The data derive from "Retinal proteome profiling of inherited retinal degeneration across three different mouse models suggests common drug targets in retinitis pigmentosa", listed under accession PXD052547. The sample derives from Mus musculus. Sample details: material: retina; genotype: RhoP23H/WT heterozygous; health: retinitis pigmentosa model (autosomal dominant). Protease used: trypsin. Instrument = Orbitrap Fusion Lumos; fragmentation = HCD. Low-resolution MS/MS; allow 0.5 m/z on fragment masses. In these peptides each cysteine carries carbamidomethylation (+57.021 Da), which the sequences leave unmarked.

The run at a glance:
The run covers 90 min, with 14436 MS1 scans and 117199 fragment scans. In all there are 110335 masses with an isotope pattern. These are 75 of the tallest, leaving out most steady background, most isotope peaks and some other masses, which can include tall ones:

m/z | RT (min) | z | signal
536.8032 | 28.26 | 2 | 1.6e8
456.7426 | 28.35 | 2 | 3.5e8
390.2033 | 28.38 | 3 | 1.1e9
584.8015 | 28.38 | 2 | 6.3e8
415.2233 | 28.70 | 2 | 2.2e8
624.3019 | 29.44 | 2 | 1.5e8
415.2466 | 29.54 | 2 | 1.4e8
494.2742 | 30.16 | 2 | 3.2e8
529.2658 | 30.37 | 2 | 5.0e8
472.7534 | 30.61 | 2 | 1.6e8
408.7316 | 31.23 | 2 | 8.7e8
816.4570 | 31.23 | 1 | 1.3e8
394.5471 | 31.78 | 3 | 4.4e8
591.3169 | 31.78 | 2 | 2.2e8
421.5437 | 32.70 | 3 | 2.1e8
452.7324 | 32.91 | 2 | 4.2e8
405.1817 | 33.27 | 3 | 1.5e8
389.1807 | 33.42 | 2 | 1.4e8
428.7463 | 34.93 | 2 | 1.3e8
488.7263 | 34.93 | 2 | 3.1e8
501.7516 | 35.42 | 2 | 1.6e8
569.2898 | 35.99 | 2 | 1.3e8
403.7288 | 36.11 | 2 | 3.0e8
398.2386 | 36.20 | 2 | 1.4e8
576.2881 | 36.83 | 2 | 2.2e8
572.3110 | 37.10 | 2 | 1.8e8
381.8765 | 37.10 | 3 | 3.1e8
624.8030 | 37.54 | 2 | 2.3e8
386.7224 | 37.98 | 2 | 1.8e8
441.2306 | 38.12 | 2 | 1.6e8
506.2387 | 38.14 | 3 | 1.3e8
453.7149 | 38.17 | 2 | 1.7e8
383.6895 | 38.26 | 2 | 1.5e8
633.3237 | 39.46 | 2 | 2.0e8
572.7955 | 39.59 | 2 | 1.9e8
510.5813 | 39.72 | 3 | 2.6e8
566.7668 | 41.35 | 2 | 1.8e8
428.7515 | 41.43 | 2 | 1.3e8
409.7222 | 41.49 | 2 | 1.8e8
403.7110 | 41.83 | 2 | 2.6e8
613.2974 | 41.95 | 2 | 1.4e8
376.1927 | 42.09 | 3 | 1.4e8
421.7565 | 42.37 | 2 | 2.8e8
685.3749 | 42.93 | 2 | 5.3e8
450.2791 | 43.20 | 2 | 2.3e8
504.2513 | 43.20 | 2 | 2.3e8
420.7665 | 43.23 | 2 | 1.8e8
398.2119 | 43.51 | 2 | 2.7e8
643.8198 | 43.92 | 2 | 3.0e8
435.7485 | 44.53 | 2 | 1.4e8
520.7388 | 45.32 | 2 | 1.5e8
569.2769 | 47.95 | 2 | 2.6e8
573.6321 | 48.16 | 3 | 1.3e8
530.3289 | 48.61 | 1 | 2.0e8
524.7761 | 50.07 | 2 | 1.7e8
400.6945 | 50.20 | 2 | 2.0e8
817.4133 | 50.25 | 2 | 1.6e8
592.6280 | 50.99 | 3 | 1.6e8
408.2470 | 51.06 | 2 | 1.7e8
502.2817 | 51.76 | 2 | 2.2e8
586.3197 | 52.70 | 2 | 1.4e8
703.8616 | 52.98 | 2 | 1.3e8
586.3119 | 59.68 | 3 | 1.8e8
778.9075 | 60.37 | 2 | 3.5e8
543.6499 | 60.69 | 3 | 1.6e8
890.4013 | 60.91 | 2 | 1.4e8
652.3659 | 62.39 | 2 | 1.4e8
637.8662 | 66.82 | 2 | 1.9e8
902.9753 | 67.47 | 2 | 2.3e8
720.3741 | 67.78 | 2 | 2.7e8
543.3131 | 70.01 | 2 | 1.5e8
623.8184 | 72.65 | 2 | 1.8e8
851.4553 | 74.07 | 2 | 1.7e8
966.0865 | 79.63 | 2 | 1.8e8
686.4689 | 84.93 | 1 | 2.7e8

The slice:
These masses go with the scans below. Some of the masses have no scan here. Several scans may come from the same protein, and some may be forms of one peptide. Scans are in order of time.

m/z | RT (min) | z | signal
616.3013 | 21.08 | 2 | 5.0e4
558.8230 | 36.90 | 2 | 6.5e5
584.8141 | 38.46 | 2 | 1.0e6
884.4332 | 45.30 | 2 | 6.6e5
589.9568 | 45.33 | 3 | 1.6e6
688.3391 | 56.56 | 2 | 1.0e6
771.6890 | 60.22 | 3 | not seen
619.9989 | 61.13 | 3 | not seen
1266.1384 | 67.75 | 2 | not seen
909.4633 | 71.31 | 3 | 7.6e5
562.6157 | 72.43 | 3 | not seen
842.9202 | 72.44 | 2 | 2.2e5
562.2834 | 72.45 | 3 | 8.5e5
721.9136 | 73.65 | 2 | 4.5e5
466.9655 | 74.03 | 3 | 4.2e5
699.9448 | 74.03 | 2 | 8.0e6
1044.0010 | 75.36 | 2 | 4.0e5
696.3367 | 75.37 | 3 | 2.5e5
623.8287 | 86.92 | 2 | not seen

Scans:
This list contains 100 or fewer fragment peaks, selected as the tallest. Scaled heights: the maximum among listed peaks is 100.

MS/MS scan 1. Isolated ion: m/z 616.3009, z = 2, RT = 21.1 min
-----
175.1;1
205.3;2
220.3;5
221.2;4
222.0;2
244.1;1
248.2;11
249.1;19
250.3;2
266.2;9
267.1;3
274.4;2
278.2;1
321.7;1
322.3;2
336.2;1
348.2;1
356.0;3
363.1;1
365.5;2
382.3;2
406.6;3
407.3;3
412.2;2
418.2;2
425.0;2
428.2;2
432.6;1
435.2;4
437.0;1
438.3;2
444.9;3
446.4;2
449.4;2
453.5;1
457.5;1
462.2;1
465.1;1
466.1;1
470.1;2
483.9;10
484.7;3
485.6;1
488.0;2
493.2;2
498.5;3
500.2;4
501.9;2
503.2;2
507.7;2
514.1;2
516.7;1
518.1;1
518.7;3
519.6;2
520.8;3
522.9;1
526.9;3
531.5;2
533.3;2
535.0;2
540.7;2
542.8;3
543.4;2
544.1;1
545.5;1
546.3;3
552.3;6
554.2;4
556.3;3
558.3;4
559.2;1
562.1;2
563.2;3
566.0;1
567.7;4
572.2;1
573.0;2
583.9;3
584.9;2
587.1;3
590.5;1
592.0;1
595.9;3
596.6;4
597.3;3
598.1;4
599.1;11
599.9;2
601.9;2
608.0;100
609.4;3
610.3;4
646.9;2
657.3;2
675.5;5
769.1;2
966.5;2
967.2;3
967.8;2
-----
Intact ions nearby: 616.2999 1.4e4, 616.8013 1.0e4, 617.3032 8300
Sequences that fit:
1) QHPGHETAAQR (almost certain)
From: Inosine-5'-monophosphate dehydrogenase (Impdh1, F7DEU6)
Interpreted peaks:
m/z 248.2: b2-H2O
m/z 249.1: b2-NH3
m/z 266.2: b2
m/z 483.9: y9++
m/z 546.3: y5
m/z 675.5: y6
m/z 966.5: y9

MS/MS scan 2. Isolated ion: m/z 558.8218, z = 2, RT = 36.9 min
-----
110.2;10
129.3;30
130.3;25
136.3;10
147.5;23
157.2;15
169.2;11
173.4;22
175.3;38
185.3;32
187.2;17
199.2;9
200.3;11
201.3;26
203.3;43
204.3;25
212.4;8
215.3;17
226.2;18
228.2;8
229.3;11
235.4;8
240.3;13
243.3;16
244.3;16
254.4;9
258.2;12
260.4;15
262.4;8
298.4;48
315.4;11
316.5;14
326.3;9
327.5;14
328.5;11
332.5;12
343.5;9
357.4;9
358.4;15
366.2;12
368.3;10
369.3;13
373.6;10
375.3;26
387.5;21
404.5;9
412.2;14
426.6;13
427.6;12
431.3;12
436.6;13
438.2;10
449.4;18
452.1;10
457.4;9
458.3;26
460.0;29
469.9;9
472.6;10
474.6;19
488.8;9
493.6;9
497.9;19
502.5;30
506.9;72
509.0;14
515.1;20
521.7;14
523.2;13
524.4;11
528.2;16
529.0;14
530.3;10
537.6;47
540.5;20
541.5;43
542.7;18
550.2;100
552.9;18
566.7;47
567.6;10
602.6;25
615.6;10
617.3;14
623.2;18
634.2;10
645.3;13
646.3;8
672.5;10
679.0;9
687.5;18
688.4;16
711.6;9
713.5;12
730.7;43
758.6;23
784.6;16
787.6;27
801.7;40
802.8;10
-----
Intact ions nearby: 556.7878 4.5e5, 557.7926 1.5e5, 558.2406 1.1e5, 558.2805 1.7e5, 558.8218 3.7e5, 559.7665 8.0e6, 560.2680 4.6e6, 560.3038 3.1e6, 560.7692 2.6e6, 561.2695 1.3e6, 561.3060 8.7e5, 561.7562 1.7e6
Sequences that fit:
1) TTIAQQVK(carb)GK (highly likely)
From: Vesicle-fusing ATPase (Nsf, P46460)
Interpreted peaks:
m/z 129.3: y1-H2O
m/z 175.3: a2
m/z 185.3: b2-H2O
m/z 203.3: b2
m/z 204.3: y2
m/z 298.4: b3-H2O
m/z 357.4: y3-H2O
m/z 387.5: b4
m/z 474.6: y4
m/z 550.2: precursor-H2O++
m/z 602.6: y5
m/z 730.7: y6
m/z 801.7: y7
m/z 802.8: y7 13C

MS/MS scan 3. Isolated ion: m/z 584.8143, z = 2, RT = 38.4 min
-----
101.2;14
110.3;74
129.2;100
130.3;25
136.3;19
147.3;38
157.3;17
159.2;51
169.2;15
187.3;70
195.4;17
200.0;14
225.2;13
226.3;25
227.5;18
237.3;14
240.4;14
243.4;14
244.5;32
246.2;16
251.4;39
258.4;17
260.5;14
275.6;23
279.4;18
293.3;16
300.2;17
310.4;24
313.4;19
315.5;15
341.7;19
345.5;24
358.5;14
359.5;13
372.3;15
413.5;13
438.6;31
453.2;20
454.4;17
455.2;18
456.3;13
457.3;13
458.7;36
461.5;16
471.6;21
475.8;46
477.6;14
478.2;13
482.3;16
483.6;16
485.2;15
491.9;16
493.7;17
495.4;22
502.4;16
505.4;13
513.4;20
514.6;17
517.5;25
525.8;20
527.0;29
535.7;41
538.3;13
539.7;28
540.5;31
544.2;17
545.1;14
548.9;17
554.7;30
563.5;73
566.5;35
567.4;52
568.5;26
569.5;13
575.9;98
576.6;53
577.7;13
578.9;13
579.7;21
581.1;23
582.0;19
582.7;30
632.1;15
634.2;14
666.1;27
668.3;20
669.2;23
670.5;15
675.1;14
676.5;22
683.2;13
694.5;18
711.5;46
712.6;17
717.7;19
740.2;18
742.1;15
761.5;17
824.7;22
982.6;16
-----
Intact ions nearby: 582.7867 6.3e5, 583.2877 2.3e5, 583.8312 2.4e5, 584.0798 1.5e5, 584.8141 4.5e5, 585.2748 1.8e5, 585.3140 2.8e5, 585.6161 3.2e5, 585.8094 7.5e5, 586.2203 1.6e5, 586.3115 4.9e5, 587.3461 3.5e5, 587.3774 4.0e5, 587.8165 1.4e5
Sequences that fit:
1) VSGTLETK(carb)YK (more likely than not)
From: Non-selective voltage-gated ion channel VDAC2 (Vdac2, Q60930), if the peptide is right
Interpreted peaks:
m/z 129.2: y1-H2O
m/z 136.3: imm. Y
m/z 147.3: y1
m/z 159.2: a2
m/z 169.2: b2-H2O
m/z 187.3: b2
m/z 226.3: b3-H2O
m/z 244.5: b3
m/z 310.4: y2
m/z 345.5: b4
m/z 458.7: b5
m/z 535.7: y9++
m/z 575.9: precursor-H2O++
m/z 582.7: y4
m/z 711.5: y5
m/z 712.6: y5 13C
m/z 824.7: y6
m/z 982.6: y8

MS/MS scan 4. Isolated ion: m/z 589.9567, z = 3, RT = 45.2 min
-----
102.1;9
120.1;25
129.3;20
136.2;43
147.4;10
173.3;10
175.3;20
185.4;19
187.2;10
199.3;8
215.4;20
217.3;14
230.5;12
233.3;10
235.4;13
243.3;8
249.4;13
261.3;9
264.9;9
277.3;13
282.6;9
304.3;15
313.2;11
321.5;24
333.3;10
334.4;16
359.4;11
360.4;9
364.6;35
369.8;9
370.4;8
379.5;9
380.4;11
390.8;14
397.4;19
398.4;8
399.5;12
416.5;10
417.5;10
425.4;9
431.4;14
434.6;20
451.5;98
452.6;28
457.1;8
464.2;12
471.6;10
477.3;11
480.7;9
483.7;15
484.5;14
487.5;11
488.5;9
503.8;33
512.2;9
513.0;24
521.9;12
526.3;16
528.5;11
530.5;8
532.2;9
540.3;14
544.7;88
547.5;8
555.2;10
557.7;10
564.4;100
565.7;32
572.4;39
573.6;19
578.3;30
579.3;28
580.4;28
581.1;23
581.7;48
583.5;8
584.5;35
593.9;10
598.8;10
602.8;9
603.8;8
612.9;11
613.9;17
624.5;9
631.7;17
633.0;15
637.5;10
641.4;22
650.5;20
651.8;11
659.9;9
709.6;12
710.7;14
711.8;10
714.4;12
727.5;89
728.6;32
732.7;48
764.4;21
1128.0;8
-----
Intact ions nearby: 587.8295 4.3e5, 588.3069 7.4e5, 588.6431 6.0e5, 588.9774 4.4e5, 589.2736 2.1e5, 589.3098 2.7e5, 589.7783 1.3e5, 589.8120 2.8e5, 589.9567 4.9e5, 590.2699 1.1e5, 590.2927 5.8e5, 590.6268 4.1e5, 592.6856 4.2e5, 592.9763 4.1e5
Sequences that fit:
1) KTEQGPPSSEYIFER (almost certain)
From: Ornithine aminotransferase, mitochondrial (Oat, P29758)
Interpreted peaks:
m/z 136.2: imm. Y
m/z 175.3: y1
m/z 304.3: y2
m/z 321.5: b6++
m/z 359.4: b3
m/z 364.6: y5++
m/z 369.8: b7++
m/z 451.5: y3
m/z 452.6: y3 13C
m/z 457.1: b9++
m/z 547.5: y4-NH3
m/z 564.4: y4
m/z 612.9: y10++
m/z 641.4: b6 or y11++
m/z 727.5: y5
m/z 728.6: y5 13C
m/z 732.7: b13++

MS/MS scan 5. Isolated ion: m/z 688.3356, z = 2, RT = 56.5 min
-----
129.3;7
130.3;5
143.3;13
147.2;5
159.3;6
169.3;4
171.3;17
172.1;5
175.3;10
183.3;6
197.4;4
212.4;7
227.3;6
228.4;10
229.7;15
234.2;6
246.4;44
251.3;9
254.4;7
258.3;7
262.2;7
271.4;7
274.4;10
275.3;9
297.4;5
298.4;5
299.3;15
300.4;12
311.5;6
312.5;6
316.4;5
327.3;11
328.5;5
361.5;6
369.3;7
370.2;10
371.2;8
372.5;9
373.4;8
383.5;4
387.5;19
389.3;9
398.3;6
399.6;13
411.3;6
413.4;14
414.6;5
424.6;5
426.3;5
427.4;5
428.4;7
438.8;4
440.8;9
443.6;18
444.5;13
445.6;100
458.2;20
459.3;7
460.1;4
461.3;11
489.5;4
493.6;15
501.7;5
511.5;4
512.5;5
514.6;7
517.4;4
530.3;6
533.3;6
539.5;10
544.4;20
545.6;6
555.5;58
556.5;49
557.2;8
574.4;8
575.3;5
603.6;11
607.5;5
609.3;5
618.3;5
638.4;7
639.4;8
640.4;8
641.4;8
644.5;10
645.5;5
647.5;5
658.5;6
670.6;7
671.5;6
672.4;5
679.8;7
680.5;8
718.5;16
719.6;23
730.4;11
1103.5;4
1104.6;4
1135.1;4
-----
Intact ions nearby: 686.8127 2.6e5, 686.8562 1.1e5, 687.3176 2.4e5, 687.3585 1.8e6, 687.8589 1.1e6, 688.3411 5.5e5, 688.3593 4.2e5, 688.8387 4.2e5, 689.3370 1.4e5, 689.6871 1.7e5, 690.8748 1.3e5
Sequences that fit:
1) ASLDAAQ(deam)YPPWR (more likely than not)
From: Rod outer segment membrane protein 1 (Rom1, P32958), if the peptide is right
Interpreted peaks:
m/z 175.3: y1
m/z 254.4: b3-H2O
m/z 361.5: y2
m/z 369.3: b4-H2O
m/z 387.5: b4
m/z 458.2: b5 or y3
m/z 511.5: b6-H2O
m/z 555.5: y4
m/z 640.4: b7-H2O
m/z 658.5: b7
m/z 718.5: y5

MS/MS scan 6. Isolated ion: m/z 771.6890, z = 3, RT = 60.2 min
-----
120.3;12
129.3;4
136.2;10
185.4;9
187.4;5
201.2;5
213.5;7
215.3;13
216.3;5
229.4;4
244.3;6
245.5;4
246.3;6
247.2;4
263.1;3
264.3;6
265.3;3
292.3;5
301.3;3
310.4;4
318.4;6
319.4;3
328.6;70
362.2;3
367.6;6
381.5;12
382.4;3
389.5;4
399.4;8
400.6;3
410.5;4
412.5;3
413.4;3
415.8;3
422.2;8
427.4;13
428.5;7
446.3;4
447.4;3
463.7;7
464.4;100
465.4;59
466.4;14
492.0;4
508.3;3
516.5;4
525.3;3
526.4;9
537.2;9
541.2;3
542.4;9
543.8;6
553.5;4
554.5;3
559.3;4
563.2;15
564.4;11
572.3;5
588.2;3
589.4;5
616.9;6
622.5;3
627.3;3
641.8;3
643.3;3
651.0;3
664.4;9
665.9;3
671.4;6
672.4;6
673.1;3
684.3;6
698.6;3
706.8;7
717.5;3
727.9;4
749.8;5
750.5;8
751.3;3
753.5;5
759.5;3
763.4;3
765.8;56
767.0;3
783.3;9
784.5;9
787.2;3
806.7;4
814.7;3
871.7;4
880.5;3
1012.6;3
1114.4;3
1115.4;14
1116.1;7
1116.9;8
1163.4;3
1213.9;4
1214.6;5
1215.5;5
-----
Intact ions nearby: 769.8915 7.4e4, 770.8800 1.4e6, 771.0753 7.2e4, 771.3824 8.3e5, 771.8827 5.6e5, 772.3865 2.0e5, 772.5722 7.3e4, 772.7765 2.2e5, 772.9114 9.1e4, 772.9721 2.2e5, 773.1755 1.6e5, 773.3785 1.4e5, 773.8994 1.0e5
Sequences that fit:
1) QYFDFLSAYGAVSQGHCHPK isolated at M+1 (about even)
2) QYFDFLSAYGAVSQ(deam)GHCHPK (less likely)
The extra dalton could be deamidation or an isotope peak.
From: Ornithine aminotransferase, mitochondrial (Oat, P29758), if the peptide is right
Interpreted peaks (first sequence):
m/z 120.3: imm. F
m/z 136.2: imm. Y
m/z 381.5: y3
m/z 382.4: y3 13C
m/z 422.2: b3-NH3
m/z 537.2: b4-NH3
m/z 541.2: y4
m/z 589.4: y11++

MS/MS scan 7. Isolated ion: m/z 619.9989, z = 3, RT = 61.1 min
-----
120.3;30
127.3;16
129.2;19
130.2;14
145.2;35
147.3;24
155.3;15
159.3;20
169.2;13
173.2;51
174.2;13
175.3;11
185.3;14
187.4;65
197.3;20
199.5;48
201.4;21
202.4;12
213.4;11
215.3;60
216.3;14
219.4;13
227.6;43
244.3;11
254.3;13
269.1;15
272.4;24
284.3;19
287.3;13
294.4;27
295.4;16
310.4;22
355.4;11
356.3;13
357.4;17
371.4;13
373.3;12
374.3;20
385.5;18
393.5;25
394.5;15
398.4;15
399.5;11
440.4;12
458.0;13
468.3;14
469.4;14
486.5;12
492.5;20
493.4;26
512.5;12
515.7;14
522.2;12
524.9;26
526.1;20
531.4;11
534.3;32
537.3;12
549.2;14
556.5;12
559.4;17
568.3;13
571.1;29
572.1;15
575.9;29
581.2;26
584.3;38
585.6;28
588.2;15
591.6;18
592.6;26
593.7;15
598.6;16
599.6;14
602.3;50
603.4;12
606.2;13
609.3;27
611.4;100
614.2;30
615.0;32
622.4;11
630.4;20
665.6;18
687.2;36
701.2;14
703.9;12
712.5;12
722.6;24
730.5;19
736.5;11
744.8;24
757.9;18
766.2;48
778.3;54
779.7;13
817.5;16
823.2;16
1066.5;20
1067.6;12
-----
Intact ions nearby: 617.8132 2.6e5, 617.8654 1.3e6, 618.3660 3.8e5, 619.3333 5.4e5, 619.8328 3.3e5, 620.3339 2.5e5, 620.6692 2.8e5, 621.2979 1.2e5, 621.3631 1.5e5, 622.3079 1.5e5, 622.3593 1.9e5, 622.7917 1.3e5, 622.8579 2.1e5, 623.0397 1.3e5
Sequences that fit: unknown

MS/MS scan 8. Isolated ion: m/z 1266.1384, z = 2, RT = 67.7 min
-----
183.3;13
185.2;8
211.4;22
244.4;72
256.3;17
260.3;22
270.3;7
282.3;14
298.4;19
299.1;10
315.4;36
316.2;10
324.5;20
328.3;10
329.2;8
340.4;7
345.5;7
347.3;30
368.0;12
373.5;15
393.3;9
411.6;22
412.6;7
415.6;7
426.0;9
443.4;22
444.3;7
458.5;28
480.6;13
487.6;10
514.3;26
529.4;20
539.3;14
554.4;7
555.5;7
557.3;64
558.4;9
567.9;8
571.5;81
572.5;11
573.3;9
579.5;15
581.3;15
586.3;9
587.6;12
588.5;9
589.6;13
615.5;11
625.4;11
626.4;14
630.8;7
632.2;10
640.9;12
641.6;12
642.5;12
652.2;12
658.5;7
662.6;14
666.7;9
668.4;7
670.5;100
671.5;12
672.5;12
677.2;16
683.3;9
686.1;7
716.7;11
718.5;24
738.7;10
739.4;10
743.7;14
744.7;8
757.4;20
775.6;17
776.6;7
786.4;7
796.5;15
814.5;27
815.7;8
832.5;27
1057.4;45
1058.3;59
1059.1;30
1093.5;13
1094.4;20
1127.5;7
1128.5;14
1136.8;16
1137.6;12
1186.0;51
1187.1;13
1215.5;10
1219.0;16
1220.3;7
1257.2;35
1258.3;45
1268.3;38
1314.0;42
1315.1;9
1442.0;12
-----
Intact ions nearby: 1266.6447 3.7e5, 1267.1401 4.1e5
Sequences that fit:
1) VCSPIISGLYQGAGAPGAGGFGAQAPK (almost certain)
From: Heat shock 70 kDa protein 1A (Hspa1a, Q61696)
Interpreted peaks:
m/z 244.4: y2
m/z 260.3: b2
m/z 298.4: y3-NH3
m/z 315.4: y3
m/z 347.3: b3
m/z 443.4: y4
m/z 514.3: y5
m/z 529.4: a5
m/z 539.3: b5-H2O
m/z 554.4: y6-NH3
m/z 557.3: b5
m/z 558.4: b5 13C
m/z 571.5: y6
m/z 572.5: y6 13C
m/z 670.5: b6
m/z 671.5: b6 13C
m/z 718.5: y7
m/z 739.4: b7-H2O
m/z 757.4: b7
m/z 775.6: y8
m/z 776.6: y8 13C
m/z 786.4: a8
m/z 796.5: b8-H2O
m/z 814.5: b8
m/z 832.5: y9
m/z 1057.4: y12
m/z 1136.8: y25++
m/z 1186.0: y14
m/z 1187.1: y14 13C
m/z 1219.0: b11
m/z 1257.2: precursor-H2O++
m/z 1314.0: y16
m/z 1315.1: y16 13C
m/z 1442.0: y17

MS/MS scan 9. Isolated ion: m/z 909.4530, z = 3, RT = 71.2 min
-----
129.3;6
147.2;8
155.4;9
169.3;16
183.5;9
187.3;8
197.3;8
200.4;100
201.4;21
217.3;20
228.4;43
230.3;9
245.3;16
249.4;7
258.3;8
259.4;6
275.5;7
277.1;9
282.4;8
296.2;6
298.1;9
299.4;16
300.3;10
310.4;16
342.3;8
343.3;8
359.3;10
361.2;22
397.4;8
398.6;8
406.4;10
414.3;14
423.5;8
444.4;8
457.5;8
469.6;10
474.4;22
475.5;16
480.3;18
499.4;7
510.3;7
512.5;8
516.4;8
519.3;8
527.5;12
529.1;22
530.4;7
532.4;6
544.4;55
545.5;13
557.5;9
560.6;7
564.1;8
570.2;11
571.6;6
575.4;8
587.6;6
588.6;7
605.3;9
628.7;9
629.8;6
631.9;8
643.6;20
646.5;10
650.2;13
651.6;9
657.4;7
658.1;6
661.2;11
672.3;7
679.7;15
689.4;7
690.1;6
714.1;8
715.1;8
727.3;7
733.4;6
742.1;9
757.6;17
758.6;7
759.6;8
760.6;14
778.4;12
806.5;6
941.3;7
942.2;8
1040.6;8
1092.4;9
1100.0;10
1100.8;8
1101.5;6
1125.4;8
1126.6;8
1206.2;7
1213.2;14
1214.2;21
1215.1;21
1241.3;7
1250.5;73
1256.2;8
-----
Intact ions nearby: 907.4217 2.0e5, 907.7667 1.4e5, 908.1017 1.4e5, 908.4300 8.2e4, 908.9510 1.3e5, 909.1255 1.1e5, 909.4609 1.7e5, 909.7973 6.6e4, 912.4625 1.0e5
Sequences that fit:
1) NIADLMTQAGVEELDPEN(deam)KIPTAQK (more likely than not)
2) NIADLMTQ(deam)AGVEELDPENKIPTAQK (less likely)
The site of the modification is ambiguous.
From: Heat shock factor-binding protein 1 (Hsbp1, Q9CQZ1)
Interpreted peaks (first sequence):
m/z 147.2: y1
m/z 200.4: a2
m/z 228.4: b2
m/z 258.3: y2-NH3
m/z 275.5: y2
m/z 299.4: b3
m/z 397.4: b4-NH3
m/z 414.3: b4
m/z 510.3: b5-NH3
m/z 527.5: b5
m/z 544.4: y5
m/z 545.5: y5 13C
m/z 564.1: y10++
m/z 759.6: b7
m/z 1092.4: b20++
m/z 1250.5: y23++

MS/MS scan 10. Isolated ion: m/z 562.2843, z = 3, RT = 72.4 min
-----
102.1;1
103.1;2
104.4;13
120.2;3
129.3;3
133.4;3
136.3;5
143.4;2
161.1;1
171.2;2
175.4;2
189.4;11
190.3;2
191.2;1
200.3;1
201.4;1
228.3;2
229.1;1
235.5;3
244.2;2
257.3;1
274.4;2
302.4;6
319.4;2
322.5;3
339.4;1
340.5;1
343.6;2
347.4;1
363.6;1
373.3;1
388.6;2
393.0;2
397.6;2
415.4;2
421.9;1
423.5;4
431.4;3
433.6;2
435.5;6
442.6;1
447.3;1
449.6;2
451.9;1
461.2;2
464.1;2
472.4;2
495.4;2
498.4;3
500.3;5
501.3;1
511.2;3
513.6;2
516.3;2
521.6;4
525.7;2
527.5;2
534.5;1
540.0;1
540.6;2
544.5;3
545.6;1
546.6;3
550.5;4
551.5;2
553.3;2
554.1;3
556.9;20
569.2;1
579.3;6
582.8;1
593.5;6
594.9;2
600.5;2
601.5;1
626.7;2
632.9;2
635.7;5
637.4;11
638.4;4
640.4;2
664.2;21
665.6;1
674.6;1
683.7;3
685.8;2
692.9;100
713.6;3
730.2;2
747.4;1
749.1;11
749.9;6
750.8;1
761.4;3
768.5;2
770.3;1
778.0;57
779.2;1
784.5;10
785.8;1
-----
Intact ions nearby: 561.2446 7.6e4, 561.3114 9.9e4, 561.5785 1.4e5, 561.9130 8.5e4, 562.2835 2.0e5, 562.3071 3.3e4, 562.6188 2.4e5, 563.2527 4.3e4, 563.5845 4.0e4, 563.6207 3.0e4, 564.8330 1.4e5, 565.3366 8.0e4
Sequences that fit:
1) MGIGGLDKEFSDIFR (almost certain)
From: Vesicle-fusing ATPase (Nsf, P46460)
Interpreted peaks:
m/z 104.4: imm. M
m/z 120.2: imm. F
m/z 175.4: y1
m/z 189.4: b2
m/z 274.4: a3
m/z 302.4: b3
m/z 435.5: y3
m/z 521.6: y8++
m/z 550.5: y4
m/z 551.5: y4 13C
m/z 635.7: y10++
m/z 637.4: y5
m/z 638.4: y5 13C
m/z 664.2: y11++
m/z 749.1: y13++
m/z 784.5: y6

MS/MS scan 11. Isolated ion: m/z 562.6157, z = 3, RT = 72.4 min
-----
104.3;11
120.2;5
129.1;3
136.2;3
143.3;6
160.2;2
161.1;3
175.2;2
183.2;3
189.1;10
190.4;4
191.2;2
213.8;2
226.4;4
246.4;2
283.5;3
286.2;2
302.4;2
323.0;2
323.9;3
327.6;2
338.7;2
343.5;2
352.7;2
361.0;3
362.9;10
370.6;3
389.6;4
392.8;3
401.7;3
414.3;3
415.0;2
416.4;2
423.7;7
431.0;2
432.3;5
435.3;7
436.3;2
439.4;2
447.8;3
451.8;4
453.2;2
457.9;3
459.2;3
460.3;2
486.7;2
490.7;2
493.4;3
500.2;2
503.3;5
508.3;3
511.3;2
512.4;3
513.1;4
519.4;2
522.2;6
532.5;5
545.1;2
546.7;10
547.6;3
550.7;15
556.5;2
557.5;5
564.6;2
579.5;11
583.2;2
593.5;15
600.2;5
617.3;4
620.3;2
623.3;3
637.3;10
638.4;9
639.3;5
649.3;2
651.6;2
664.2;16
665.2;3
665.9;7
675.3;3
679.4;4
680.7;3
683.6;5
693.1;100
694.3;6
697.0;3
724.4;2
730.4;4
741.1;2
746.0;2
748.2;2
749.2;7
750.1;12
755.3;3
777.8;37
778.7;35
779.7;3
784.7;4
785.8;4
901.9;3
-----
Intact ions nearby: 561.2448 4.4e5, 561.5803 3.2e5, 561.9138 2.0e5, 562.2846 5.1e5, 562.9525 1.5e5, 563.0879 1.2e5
Sequences that fit: no reliable match

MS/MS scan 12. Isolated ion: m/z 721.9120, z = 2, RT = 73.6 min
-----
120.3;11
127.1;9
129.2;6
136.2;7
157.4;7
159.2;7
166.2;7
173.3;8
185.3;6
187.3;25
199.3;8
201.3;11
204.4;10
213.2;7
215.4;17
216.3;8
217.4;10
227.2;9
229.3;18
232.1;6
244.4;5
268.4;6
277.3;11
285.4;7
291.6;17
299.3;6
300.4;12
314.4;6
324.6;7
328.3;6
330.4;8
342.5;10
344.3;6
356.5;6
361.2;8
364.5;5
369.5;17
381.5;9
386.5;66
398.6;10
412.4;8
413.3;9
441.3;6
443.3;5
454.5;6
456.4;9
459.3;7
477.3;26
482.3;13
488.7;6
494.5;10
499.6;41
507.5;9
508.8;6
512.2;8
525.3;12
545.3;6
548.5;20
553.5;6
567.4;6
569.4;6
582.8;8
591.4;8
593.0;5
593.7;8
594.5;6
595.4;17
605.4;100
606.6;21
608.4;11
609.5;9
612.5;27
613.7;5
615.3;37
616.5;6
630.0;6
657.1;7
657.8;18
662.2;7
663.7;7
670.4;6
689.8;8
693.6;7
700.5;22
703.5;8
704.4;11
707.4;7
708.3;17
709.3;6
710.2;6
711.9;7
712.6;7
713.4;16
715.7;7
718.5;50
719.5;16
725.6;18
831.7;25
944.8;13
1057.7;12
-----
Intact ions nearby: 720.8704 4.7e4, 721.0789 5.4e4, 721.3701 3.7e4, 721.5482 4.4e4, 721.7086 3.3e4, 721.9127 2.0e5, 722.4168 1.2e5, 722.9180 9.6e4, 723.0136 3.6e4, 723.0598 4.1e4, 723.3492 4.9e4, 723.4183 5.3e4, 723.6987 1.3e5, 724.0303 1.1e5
Sequences that fit:
1) DVK(carb)LLLLGAGESGK (highly likely)
From: Guanine nucleotide-binding protein G(o) subunit alpha (Gnao1, P18872)
Interpreted peaks:
m/z 129.2: y1-H2O
m/z 187.3: a2 or y2-NH3
m/z 204.4: y2
m/z 215.4: b2
m/z 291.6: y3
m/z 386.5: b3
m/z 477.3: y5
m/z 482.3: b4-NH3
m/z 499.6: b4
m/z 548.5: y6
m/z 595.4: b5-NH3
m/z 605.4: y7
m/z 606.6: y7 13C
m/z 612.5: b5
m/z 613.7: b5 13C
m/z 615.3: y12++
m/z 700.5: y8-H2O
m/z 718.5: y8
m/z 719.5: y8 13C
m/z 725.6: b6
m/z 831.7: y9
m/z 944.8: y10
m/z 1057.7: y11

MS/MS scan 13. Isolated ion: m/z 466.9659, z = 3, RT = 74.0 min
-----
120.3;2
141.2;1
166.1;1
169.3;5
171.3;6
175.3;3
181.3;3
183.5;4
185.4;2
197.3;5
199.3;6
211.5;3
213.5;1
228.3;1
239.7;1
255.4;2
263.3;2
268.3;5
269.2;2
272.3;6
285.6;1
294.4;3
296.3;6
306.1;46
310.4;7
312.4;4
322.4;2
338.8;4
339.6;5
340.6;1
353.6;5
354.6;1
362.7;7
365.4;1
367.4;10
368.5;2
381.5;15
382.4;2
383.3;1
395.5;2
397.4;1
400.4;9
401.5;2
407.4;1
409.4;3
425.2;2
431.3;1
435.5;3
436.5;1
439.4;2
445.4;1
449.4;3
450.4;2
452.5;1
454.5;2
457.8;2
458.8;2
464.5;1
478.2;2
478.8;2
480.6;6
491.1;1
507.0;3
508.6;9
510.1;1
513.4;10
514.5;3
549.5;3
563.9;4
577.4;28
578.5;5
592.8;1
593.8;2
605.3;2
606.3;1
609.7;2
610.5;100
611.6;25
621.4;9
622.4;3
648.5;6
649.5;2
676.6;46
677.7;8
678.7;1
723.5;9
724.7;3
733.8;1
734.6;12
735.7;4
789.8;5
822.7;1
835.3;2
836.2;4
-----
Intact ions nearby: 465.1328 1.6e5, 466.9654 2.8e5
Sequences that fit:
1) APVLPVVLPLQPR (almost certain)
From: Rod outer segment membrane protein 1 (Rom1, P32958)
Interpreted peaks:
m/z 169.3: b2
m/z 175.3: y1
m/z 268.3: b3
m/z 272.3: y2
m/z 306.1: y5++
m/z 381.5: b4
m/z 400.4: y3
m/z 401.5: y3 13C
m/z 513.4: y4
m/z 514.5: y4 13C
m/z 577.4: b6
m/z 578.5: b6 13C
m/z 610.5: y5
m/z 611.6: y5 13C
m/z 676.6: b7
m/z 677.7: b7 13C
m/z 723.5: y6
m/z 789.8: b8

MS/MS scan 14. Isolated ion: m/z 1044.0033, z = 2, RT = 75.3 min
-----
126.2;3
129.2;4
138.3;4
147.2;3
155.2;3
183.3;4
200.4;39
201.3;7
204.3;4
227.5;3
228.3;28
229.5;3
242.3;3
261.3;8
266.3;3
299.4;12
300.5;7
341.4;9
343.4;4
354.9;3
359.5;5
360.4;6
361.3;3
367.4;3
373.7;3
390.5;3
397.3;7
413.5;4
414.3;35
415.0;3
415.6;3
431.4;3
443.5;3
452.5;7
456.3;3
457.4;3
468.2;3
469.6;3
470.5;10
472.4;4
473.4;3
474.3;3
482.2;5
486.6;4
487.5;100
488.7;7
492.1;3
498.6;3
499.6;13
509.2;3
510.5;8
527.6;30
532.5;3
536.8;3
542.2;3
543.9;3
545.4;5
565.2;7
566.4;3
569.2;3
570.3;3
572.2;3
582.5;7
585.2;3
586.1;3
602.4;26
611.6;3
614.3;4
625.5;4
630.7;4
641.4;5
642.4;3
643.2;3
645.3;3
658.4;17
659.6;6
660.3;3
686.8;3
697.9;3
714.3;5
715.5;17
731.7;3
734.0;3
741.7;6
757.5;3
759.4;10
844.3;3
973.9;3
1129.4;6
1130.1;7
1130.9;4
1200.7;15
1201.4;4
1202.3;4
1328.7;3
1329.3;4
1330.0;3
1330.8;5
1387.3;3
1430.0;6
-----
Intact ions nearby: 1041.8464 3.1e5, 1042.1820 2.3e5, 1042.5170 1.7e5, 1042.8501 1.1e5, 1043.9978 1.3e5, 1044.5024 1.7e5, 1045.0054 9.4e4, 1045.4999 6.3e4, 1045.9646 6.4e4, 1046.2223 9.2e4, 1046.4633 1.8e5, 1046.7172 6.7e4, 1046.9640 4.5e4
Sequences that fit:
1) NIADLMTQAGVEELDPENK (almost certain)
From: Heat shock factor-binding protein 1 (Hsbp1, Q9CQZ1)
Interpreted peaks:
m/z 129.2: y1-H2O
m/z 147.2: y1
m/z 200.4: a2
m/z 228.3: b2
m/z 261.3: y2
m/z 299.4: b3
m/z 390.5: y3
m/z 397.3: b4-NH3
m/z 414.3: b4
m/z 470.5: y4-NH3
m/z 487.5: y4
m/z 499.6: a5
m/z 510.5: b5-NH3
m/z 527.6: b5
m/z 602.4: y5
m/z 641.4: b6-NH3
m/z 642.4: b6-NH3 13C
m/z 658.4: b6
m/z 659.6: b6 13C
m/z 715.5: y6
m/z 759.4: b7
m/z 1200.7: y11
m/z 1328.7: y12

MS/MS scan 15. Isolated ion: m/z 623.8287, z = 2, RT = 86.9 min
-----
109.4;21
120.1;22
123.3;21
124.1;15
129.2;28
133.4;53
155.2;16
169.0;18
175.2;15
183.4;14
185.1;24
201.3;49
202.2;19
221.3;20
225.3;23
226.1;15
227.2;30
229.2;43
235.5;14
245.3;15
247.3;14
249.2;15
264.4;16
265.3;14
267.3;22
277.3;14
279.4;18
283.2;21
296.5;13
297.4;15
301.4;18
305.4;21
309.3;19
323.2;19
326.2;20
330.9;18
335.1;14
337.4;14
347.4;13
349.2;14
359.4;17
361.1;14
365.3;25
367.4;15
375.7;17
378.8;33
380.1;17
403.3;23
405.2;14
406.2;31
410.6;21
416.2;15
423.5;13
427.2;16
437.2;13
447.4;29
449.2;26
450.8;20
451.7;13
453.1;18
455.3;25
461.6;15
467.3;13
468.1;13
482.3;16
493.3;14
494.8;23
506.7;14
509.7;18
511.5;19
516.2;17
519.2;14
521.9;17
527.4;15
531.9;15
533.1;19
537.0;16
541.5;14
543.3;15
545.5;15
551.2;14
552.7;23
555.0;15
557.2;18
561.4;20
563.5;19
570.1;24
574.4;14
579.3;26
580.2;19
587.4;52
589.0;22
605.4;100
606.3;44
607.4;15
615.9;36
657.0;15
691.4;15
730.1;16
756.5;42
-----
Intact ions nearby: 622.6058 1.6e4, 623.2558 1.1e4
Sequences that fit: unknown

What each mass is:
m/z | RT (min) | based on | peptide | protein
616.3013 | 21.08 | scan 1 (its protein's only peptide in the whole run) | QHPGHETAAQR | Impdh1 (rests on one peptide)
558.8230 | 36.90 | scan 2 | TTIAQQVK(carb)GK | Nsf
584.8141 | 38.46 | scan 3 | VSGTLETK(carb)YK (uncertain) | Vdac2, if the peptide is right
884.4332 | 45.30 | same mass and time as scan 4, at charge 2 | KTEQGPPSSEYIFER | Oat
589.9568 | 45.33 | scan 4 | KTEQGPPSSEYIFER | Oat
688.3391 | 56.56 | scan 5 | ASLDAAQ(deam)YPPWR (uncertain) | Rom1, if the peptide is right
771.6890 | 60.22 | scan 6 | QYFDFLSAYGAVSQGHCHPK isolated at M+1 (only a guess) | Oat, if the peptide is right
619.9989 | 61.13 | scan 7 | no label | -
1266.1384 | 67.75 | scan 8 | VCSPIISGLYQGAGAPGAGGFGAQAPK | Hspa1a
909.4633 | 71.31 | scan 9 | NIADLMTQAGVEELDPEN(deam)KIPTAQK (site uncertain) | Hsbp1
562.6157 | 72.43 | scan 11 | no label | -
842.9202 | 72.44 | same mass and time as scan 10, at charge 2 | MGIGGLDKEFSDIFR | Nsf
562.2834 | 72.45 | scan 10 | MGIGGLDKEFSDIFR | Nsf
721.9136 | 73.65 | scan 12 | DVK(carb)LLLLGAGESGK | Gnao1
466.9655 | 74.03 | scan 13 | APVLPVVLPLQPR | Rom1
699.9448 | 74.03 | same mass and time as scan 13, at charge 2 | APVLPVVLPLQPR | Rom1
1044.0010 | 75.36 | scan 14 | NIADLMTQAGVEELDPENK | Hsbp1
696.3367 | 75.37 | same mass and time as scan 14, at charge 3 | NIADLMTQAGVEELDPENK | Hsbp1
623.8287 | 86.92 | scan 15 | no label | -

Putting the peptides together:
- Scans 2 and 10: 2 peptides of Vesicle-fusing ATPase (Nsf, P46460). These scans cover residues 218-232 and 692-701 of its 744 residues.
- Scans 9 and 14: 2 peptides of Heat shock factor-binding protein 1 (Hsbp1, Q9CQZ1). These scans cover residues 51-75 of its 76 residues.